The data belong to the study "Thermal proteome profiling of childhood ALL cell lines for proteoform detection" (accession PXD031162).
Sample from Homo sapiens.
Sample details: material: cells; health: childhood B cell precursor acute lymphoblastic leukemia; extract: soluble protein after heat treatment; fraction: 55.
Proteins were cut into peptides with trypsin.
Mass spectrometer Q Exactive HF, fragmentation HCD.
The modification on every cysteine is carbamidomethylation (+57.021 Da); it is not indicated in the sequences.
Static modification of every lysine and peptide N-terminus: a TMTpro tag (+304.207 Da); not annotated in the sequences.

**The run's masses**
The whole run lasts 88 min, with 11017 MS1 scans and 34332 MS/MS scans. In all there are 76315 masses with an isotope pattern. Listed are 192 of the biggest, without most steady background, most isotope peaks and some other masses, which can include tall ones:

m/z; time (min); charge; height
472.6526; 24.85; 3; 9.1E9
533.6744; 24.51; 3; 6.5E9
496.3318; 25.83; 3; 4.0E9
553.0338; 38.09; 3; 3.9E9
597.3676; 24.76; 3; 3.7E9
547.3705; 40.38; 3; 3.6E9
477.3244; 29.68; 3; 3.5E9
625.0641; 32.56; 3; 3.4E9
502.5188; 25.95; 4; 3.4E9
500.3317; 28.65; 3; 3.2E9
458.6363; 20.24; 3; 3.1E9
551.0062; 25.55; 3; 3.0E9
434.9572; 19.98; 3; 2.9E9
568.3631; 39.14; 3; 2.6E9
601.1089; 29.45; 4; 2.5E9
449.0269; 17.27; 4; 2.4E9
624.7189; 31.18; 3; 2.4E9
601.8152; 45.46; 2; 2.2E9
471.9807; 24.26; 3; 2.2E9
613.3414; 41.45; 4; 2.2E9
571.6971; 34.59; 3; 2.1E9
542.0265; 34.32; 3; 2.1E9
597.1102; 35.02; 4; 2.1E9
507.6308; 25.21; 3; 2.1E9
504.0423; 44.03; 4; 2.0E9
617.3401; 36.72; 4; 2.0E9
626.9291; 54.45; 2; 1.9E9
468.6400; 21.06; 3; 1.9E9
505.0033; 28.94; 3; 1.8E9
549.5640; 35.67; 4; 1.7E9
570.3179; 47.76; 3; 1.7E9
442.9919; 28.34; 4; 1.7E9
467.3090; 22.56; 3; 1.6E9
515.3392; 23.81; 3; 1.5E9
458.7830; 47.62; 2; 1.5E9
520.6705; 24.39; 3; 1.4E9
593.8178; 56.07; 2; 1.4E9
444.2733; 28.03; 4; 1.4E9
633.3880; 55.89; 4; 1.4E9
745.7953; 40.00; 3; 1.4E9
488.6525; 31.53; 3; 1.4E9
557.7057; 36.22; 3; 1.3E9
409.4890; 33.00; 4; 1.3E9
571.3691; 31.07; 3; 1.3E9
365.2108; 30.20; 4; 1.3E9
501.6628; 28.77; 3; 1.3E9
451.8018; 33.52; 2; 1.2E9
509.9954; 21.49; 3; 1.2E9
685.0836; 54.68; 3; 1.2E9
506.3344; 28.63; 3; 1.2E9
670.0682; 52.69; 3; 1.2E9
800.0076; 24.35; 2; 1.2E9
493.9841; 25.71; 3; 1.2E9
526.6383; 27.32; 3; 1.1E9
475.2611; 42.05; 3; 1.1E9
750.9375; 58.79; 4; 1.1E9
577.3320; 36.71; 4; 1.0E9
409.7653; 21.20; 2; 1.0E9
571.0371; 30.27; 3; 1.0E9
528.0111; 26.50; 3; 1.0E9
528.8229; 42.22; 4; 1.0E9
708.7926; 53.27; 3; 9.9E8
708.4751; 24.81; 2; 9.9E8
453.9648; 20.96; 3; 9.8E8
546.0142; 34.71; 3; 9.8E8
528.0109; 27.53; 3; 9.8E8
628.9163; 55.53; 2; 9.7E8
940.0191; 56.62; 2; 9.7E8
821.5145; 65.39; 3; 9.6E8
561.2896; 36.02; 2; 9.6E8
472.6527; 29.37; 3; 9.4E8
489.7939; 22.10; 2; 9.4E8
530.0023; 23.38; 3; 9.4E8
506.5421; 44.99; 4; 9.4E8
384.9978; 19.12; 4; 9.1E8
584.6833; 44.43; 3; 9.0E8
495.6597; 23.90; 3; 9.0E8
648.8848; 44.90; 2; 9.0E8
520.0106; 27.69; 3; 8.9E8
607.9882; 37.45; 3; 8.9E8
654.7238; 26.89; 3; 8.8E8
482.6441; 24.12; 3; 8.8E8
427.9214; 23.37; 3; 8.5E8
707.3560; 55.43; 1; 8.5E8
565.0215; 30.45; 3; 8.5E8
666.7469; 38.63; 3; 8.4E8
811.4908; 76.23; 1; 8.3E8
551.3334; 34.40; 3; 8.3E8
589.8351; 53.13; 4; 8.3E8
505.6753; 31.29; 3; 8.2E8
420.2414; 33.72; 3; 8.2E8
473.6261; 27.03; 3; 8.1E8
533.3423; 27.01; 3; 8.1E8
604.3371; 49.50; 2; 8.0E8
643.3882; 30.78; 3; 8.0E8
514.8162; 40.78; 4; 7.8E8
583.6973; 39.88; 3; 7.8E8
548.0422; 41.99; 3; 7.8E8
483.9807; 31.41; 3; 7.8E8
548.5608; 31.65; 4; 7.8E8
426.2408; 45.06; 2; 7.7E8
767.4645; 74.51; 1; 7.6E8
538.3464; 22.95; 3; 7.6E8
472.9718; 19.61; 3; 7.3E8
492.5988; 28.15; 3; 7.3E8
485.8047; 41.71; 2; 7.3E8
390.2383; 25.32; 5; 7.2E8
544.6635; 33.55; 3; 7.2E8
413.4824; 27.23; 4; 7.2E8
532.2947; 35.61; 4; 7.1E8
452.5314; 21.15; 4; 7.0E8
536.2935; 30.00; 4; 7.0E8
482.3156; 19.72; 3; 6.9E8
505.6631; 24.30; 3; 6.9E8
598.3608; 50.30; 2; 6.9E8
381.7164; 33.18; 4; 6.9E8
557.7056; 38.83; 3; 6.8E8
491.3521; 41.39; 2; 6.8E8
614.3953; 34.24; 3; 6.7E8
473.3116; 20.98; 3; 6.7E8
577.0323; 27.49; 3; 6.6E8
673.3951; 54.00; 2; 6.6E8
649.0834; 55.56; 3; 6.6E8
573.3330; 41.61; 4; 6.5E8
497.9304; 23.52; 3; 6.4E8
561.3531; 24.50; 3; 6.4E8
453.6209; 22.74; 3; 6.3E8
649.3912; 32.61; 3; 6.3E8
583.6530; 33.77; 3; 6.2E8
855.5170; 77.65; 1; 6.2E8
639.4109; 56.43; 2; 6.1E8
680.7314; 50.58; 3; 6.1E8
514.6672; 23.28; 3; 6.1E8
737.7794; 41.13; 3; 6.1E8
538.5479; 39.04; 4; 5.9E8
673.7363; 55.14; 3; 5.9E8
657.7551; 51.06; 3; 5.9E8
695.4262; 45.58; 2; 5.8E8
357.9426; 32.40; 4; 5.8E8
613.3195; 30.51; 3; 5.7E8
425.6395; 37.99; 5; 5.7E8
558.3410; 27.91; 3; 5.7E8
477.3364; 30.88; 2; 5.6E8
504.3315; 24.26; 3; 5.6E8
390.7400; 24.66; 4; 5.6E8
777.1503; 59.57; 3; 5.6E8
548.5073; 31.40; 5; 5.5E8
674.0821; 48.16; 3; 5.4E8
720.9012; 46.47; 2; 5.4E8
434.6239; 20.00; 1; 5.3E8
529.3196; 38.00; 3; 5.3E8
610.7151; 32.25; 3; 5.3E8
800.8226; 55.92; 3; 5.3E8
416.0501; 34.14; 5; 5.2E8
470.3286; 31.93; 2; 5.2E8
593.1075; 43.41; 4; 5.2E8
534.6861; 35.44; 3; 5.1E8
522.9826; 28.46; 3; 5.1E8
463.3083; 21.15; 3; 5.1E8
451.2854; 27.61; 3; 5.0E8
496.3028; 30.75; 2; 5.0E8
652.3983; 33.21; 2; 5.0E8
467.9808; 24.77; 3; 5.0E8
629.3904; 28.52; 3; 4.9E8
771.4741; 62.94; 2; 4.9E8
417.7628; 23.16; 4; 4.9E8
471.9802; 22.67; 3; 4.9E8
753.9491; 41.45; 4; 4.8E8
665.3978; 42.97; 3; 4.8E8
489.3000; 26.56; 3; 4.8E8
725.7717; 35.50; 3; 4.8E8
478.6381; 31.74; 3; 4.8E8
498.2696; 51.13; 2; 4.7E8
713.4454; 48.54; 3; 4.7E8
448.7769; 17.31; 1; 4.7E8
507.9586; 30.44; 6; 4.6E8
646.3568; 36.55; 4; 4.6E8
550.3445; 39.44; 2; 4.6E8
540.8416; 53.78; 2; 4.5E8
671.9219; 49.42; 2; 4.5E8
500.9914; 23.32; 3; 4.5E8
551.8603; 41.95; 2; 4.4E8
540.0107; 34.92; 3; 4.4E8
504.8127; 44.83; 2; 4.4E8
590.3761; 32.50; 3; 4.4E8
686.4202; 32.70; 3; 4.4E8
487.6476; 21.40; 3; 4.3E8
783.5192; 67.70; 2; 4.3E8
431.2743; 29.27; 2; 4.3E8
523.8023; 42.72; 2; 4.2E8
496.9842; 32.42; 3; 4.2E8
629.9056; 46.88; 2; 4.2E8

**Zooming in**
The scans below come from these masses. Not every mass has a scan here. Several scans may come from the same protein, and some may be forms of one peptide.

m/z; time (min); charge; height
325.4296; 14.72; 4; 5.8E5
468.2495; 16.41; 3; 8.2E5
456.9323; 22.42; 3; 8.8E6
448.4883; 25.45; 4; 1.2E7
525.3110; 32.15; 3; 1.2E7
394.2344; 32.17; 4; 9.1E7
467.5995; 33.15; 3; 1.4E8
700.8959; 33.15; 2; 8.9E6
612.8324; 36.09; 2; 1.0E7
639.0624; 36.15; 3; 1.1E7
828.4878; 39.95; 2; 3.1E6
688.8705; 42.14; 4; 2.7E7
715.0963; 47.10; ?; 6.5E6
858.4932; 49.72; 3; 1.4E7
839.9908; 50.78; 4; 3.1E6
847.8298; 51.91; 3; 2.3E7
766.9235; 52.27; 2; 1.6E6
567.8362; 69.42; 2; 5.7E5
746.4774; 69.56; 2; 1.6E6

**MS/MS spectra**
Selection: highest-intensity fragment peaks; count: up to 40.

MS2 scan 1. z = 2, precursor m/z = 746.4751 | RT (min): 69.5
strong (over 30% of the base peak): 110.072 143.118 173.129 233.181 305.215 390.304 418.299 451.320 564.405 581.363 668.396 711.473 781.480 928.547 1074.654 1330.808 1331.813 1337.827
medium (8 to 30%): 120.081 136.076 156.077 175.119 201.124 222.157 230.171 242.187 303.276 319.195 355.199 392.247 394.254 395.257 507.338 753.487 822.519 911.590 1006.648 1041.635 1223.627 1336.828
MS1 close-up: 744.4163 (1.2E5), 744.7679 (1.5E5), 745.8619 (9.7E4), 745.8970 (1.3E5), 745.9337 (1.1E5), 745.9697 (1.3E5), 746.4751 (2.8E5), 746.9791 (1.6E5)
Leading candidate: LYSLFLK [85%]; else LYSIFIK [15%]
Marked peaks for the leading candidate:
451.320,y1
564.405,y2
711.473,y3
911.590,y5
1074.654,y6
418.299,b1
581.363,b2
668.396,b3
781.480,b4
928.547,b5
1041.635,b6
390.304,a1
753.487,a4
173.129,int. SL-28
201.124,int. SL
120.081,imm. F
136.076,imm. Y
305.215,cleaved tag

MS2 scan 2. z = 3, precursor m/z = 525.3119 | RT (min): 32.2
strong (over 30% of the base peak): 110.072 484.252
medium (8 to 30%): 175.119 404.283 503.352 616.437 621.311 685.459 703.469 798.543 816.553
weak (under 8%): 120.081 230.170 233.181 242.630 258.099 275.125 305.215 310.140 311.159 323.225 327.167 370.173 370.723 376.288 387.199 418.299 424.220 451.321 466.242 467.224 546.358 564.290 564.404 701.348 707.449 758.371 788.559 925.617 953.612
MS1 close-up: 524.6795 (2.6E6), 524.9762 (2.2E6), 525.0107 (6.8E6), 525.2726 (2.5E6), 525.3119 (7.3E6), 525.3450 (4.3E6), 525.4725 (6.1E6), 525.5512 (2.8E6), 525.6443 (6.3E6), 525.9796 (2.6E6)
Leading candidate: VVLSLHHPPDR [99%]
Marked peaks:
175.119,y1
387.199,y3
484.252,y4
242.630,y4(2+)
621.311,y5
311.159,y5(2+)
758.371,y6
404.283,b1
503.352,b2
616.437,b3
703.469,b4
816.553,b5
953.612,b6
370.173,y3-17
466.242,y4-18
467.224,y4-17
685.459,b4-18
798.543,b5-18
376.288,a1
788.559,a5
925.617,a6
275.125,int. HH
310.140,int. PPD
110.072,imm. H
305.215,cleaved tag

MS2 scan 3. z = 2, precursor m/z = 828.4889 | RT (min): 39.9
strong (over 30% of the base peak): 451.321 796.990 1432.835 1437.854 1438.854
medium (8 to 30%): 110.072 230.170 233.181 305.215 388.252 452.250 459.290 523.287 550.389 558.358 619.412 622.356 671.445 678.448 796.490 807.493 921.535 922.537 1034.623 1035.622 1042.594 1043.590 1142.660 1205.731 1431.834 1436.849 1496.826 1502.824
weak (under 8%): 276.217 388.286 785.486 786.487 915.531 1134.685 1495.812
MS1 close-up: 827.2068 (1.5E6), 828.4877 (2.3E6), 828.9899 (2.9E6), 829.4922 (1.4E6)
Leading candidate: M[Oxidation]AVLNEQVK [99%]
Marked peaks:
451.321,y1
550.389,y2
678.448,y3
807.493,y4
921.535,y5
1034.623,y6
452.250,b1
523.287,b2
622.356,b3
459.290,b2-64
558.358,b3-64
671.445,b4-64
785.486,b5-64
796.490,precursor-64(2+)
305.215,cleaved tag
786.487,b5-64 13C

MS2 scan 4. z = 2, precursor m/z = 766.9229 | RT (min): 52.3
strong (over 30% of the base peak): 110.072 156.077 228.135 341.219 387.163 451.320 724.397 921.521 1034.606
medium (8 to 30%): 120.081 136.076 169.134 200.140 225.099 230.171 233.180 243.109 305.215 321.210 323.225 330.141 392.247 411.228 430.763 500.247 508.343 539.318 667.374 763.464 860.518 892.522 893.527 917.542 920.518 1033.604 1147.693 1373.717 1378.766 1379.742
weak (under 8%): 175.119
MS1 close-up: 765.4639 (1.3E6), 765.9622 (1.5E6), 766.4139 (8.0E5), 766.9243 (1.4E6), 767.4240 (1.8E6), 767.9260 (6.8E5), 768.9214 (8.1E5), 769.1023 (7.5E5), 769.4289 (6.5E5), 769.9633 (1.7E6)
Leading candidate: SFQGPVLIGSSH [99%]
Marked peaks:
156.077,y1
243.109,y2
330.141,y3
387.163,y4
500.247,y5
392.247,b1
539.318,b2
667.374,b3
724.397,b4
920.518,b6
1033.604,b7
225.099,y2-18
892.522,a6
110.072,imm. H
120.081,imm. F
305.215,cleaved tag

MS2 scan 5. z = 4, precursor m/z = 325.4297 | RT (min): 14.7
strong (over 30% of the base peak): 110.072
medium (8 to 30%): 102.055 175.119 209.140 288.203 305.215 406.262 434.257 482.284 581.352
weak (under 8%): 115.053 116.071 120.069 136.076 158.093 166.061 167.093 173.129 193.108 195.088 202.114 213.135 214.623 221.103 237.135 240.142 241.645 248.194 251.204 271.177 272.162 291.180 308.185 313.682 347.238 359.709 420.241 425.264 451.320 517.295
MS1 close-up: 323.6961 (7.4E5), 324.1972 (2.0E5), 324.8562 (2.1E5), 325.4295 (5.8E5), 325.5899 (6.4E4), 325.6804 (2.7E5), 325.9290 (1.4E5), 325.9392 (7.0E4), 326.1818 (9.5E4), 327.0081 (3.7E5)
Leading candidate: EM[Oxidation]HVGHLR [99%]
Marked peaks:
175.119,y1
288.203,y2
425.264,y3
213.135,y3(2+)
482.284,y4
241.645,y4(2+)
581.352,y5
291.180,y5(2+)
359.709,y6(2+)
240.142,y6(3+)
434.257,b1
158.093,y1-17
271.177,y2-17
517.295,b2-64
406.262,a1
167.093,int. GH-28
195.088,int. GH
209.140,int. HV-28
237.135,int. HV
102.055,imm. E
110.072,imm. H
305.215,cleaved tag

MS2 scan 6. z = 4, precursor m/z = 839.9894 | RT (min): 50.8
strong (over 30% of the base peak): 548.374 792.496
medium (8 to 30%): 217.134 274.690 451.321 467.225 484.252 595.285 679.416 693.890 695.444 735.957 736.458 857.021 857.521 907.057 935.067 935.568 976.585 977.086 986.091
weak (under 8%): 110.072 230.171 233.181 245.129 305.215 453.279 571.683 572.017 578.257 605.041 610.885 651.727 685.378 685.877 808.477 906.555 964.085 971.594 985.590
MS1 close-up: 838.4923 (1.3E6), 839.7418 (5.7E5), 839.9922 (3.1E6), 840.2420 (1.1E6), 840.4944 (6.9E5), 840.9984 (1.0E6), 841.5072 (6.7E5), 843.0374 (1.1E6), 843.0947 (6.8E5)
Leading candidate: GQAGGKLHIIEVGTPPTGNQPFPK isolated at M+1 [90%]
Marked peaks:
451.321,y1
548.374,y2
274.690,y2(2+)
695.444,y3
792.496,y4
693.890,y10(2+)
610.885,b7(2+)
679.416,b8(2+)
453.279,b8(3+)
735.957,b9(2+)
857.021,b11(2+)
571.683,b11(3+)
906.555,b12(2+)
935.067,b13(2+)
985.590,b14(2+)
685.378,y10-17(2+)
976.585,b14-18(2+)
217.134,int. PF-28
245.129,int. PF
467.225,int. PPTGN
595.285,int. PPTGNQ
110.072,imm. H
305.215,cleaved tag
572.017,b11(3+) 13C
685.877,y10-17(2+) 13C
736.458,b9(2+) 13C
857.521,b11(2+) 13C
907.057,b12(2+) 13C
935.568,b13(2+) 13C
977.086,b14-18(2+) 13C
986.091,b14(2+) 13C

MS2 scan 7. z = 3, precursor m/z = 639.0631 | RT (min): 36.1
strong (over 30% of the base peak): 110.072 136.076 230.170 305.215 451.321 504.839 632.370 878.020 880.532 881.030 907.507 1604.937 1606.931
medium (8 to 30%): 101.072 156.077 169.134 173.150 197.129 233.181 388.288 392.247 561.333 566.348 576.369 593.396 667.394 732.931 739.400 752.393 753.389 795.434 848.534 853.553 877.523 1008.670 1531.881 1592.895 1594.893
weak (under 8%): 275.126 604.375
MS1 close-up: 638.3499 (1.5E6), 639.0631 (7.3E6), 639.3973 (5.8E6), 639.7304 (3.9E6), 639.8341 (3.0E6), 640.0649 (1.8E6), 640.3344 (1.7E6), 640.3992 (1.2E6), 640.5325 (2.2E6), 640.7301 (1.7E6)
Leading candidate: SLAKPE[Methyl]TDK [90%]
Marked peaks:
451.321,y1
566.348,y2
667.394,y3
907.507,y5
392.247,b1
576.369,b3
1008.670,b4
504.839,b4(2+)
732.931,b8(2+)
305.215,cleaved tag

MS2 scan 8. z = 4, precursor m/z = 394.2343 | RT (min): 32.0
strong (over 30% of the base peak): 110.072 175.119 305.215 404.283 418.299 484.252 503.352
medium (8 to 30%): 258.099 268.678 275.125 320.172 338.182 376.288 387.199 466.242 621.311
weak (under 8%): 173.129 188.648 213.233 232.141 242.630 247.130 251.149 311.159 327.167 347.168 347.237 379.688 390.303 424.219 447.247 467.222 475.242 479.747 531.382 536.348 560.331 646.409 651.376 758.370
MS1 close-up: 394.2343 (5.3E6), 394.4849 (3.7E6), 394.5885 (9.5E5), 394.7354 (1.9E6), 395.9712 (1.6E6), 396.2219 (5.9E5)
The same neutral mass as scan 2, at another charge and at about the same time. Shared peaks include that scan's b2, y1, y3, y4, y4(2+), y5, y5(2+) and y6.
Leading candidate: VVLSLHHPPDR [99%]
Marked peaks:
175.119,y1
387.199,y3
484.252,y4
242.630,y4(2+)
621.311,y5
311.159,y5(2+)
758.370,y6
379.688,y6(2+)
479.747,y8(2+)
404.283,b1
503.352,b2
466.242,y4-18
467.222,y4-17
376.288,a1
247.130,int. HH-28
251.149,int. LH
275.125,int. HH
320.172,int. SLH-18
338.182,int. SLH
475.242,int. SLHH
110.072,imm. H
305.215,cleaved tag

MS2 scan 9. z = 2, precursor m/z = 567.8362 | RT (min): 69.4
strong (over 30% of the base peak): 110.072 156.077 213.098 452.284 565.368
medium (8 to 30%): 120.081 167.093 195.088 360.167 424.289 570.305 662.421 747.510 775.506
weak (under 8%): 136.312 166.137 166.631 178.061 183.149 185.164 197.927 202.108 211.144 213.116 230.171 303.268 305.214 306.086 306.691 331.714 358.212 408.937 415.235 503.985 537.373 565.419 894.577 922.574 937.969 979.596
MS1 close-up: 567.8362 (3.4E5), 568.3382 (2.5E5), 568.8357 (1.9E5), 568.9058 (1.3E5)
Leading candidate: FLPLFGH [99%]
Marked peaks:
156.077,y1
213.098,y2
360.167,y3
570.305,y5
452.284,b1
565.368,b2
662.421,b3
775.506,b4
922.574,b5
979.596,b6
195.088,y2-18
424.289,a1
537.373,a2
747.510,a4
894.577,a5
183.149,int. LP-28
211.144,int. LP
358.212,int. PLF
415.235,int. PLFG
110.072,imm. H
120.081,imm. F
305.214,cleaved tag

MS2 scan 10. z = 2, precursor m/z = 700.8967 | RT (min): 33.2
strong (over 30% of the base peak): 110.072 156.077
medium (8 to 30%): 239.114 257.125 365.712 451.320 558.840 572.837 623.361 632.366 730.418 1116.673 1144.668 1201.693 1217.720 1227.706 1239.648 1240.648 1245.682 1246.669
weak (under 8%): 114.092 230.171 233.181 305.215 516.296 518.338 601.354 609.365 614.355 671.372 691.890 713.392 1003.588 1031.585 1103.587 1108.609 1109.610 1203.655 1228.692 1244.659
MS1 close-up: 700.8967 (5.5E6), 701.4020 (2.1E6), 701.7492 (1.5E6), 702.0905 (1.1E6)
Leading candidate: GRPDLSTLTH [99%]
Marked peaks:
156.077,y1
257.125,y2
671.372,y6
518.338,b2
730.418,b4
1031.585,b7
516.296,b7(2+)
1144.668,b8
572.837,b8(2+)
623.361,b9(2+)
239.114,y2-18
713.392,b4-17
1227.706,b9-18
1228.692,b9-17
614.355,b9-18(2+)
1003.588,a7
1116.673,a8
691.890,precursor-18(2+)
110.072,imm. H
305.215,cleaved tag

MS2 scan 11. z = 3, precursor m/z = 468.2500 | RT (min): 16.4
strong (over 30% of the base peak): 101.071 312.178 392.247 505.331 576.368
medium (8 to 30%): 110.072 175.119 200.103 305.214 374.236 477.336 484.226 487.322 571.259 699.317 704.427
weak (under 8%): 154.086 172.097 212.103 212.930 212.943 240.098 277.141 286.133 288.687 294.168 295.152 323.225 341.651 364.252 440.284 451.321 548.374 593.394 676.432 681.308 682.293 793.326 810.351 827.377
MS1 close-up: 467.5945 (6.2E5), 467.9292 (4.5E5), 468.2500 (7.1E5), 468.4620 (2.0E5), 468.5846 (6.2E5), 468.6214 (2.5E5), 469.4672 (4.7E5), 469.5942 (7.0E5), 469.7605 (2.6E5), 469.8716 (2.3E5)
Leading candidate: SLAQQSGDHR [99%]
Marked peaks:
175.119,y1
312.178,y2
484.226,y4
571.259,y5
286.133,y5(2+)
699.317,y6
827.377,y7
392.247,b1
505.331,b2
576.368,b3
704.427,b4
294.168,y2-18
295.152,y2-17
681.308,y6-18
682.293,y6-17
341.651,y6-17(2+)
810.351,y7-17
487.322,b2-18
364.252,a1
477.336,a2
548.374,a3
676.432,a4
200.103,int. AQ
101.071,imm. Q
110.072,imm. H
305.214,cleaved tag

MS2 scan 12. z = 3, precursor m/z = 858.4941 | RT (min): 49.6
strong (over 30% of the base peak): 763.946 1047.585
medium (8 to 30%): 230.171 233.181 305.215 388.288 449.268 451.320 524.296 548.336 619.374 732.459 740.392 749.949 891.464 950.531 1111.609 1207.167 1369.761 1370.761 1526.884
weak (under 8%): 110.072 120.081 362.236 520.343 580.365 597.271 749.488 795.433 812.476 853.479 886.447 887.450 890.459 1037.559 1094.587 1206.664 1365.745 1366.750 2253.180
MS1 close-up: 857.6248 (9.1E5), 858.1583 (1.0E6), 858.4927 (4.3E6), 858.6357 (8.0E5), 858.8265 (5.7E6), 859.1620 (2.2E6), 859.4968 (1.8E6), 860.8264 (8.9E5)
Leading candidate: GSVAIW[Dioxidation]SGKPPICEK [90%]
Marked peaks:
451.320,y1
580.365,y2
740.392,y3
853.479,y4
1047.585,y6
524.296,y6(2+)
362.236,b1
449.268,b2
548.336,b3
619.374,b4
732.459,b5
950.531,b6
1037.559,b7
1094.587,b8
1526.884,b9
763.946,b9(2+)
812.476,b10(2+)
520.343,a3
597.271,int. PPICE
795.433,int. W[Dioxidation]SGK
305.215,cleaved tag

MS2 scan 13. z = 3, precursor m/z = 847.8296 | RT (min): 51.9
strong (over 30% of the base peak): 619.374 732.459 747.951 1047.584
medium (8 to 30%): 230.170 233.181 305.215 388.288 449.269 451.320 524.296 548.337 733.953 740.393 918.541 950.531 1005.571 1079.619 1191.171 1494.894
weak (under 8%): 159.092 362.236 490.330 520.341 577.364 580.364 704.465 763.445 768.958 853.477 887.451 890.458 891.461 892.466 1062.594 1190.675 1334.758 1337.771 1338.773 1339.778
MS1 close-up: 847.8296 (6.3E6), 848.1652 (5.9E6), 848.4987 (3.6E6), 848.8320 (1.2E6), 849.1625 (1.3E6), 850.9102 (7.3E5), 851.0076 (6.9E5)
Compared with scan 12, the neutral mass is about 31.99 Da lighter. Shared peaks include that scan's b4, b5, y1, y2, y3, y4, y6 and y6(2+). Shifted by that mass, divided by the ion's charge: scan 12's b6 to 918.541, b7 to 1005.571, b8 to 1062.594, b9 to 1494.894, b9(2+) to 747.951.
Leading candidate: GSVAIWSGKPPICEK [99%]
Marked peaks:
451.320,y1
580.364,y2
740.393,y3
853.477,y4
950.531,y5
1047.584,y6
524.296,y6(2+)
768.958,y8(2+)
362.236,b1
449.269,b2
548.337,b3
619.374,b4
732.459,b5
918.541,b6
1005.571,b7
1062.594,b8
1494.894,b9
747.951,b9(2+)
520.341,a3
704.465,a5
490.330,int. GK
577.364,int. SGK
763.445,int. WSGK
159.092,imm. W
305.215,cleaved tag

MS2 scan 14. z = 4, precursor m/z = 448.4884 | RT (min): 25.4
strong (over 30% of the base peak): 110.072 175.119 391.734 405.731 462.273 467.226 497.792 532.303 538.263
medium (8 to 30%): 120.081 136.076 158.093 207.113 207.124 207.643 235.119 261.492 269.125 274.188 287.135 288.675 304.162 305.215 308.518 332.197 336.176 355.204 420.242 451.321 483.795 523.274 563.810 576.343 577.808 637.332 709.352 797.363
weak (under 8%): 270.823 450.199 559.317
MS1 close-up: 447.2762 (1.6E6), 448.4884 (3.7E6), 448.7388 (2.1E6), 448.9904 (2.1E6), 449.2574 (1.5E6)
Leading candidate: RDPHLACVAYER [99%]
Marked peaks:
175.119,y1
304.162,y2
467.226,y3
538.263,y4
637.332,y5
797.363,y6
576.343,b2
288.675,b2(2+)
405.731,b4(2+)
270.823,b4(3+)
462.273,b5(2+)
308.518,b5(3+)
497.792,b6(2+)
332.197,b6(3+)
577.808,b7(2+)
158.093,y1-17
287.135,y2-17
450.199,y3-17
559.317,b2-17
207.124,int. PH-28
235.119,int. PH
110.072,imm. H
136.076,imm. Y
305.215,cleaved tag

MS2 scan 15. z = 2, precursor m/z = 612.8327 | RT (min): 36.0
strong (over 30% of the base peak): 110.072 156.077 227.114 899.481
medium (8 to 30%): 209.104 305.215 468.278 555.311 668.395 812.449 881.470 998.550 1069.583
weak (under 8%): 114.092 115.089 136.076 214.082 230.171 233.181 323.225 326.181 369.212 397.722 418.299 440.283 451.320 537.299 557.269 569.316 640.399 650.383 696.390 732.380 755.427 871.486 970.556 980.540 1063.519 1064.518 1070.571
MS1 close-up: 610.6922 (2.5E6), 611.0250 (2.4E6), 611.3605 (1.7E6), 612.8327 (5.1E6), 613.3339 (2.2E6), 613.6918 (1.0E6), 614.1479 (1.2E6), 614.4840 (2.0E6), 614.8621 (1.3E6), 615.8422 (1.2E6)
Leading candidate: YSLSGSVAH [99%]
Marked peaks:
156.077,y1
227.114,y2
326.181,y3
557.269,y6
468.278,b1
555.311,b2
668.395,b3
755.427,b4
812.449,b5
899.481,b6
998.550,b7
1069.583,b8
209.104,y2-18
537.299,b2-18
650.383,b3-18
881.470,b6-18
980.540,b7-18
440.283,a1
640.399,a3
871.486,a6
970.556,a7
110.072,imm. H
136.076,imm. Y
305.215,cleaved tag

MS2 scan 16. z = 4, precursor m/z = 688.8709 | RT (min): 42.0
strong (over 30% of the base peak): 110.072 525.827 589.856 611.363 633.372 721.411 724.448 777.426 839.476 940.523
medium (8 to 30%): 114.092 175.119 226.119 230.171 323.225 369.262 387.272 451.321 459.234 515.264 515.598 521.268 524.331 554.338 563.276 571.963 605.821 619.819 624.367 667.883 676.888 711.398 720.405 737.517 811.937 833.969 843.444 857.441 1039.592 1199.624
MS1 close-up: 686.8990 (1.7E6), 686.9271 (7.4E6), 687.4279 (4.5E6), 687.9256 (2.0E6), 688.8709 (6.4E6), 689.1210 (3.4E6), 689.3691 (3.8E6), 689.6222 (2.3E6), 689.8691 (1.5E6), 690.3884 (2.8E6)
Leading candidate: KPTDGASSSNCVTDISHLVR [99%]
Marked peaks:
175.119,y1
387.272,y3
524.331,y4
611.363,y5
724.448,y6
839.476,y7
940.523,y8
1039.592,y9
1199.624,y10
737.517,b1
369.262,b1(2+)
525.827,b4(2+)
554.338,b5(2+)
589.856,b6(2+)
633.372,b7(2+)
676.888,b8(2+)
720.405,b9(2+)
777.426,b10(2+)
857.441,b11(2+)
624.367,b7-18(2+)
667.883,b8-18(2+)
711.398,b9-18(2+)
110.072,imm. H

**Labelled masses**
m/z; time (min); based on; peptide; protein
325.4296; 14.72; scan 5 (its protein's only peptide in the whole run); EM[Oxidation]HVGHLR; RARS1 (rests on one peptide)
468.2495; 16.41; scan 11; SLAQQSGDHR; NUP98
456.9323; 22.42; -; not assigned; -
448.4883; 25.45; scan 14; RDPHLACVAYER; CLTC (or a close relative)
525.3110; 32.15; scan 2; VVLSLHHPPDR; NUP98
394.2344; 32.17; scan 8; VVLSLHHPPDR; NUP98
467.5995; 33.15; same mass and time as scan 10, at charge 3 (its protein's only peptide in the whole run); GRPDLSTLTH; HIRIP3 (rests on one peptide)
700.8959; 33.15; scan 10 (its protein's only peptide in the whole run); GRPDLSTLTH; HIRIP3 (rests on one peptide)
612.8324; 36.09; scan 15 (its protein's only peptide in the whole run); YSLSGSVAH; SUGP2 (rests on one peptide)
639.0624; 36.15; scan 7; SLAKPE[Methyl]TDK; NASP
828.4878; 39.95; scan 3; M[Oxidation]AVLNEQVK; NASP
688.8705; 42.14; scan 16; KPTDGASSSNCVTDISHLVR; NASP
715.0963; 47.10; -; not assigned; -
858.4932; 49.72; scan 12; GSVAIW[Dioxidation]SGKPPICEK; CD46
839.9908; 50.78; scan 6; GQAGGKLHIIEVGTPPTGNQPFPK isolated at M+1; CLTC
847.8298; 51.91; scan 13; GSVAIWSGKPPICEK; CD46
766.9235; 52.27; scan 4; SFQGPVLIGSSH; SUCLA2
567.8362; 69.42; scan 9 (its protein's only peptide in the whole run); FLPLFGH; CEP350 (rests on one peptide)
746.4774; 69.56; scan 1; LYSLFLK; SUCLA2 (or a close relative)

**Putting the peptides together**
- Scans 1 and 4: 2 peptides of Succinate--CoA ligase [ADP-forming] subunit beta, mitochondrial (SUCLA2, Q9P2R7). These scans cover residues 176-187 and 243-249 of its 463 residues. 1 of the peptides could also come from a close relative.
- Scans 2, 8 and 11: 2 peptides of Nuclear pore complex protein Nup98-Nup96 (NUP98, P52948). These scans cover residues 1348-1357 and 1757-1767 of its 1817 residues.
- Scans 3, 7 and 16: 3 peptides of Nuclear autoantigenic sperm protein (NASP, P49321). These scans cover residues 164-172, 618-626 and 698-717 of its 788 residues.
- Scans 6 and 14: 2 peptides of Clathrin heavy chain 1 (CLTC, Q00610). These scans cover residues 222-245 and 912-923 of its 1675 residues. 1 of the peptides could also come from a close relative.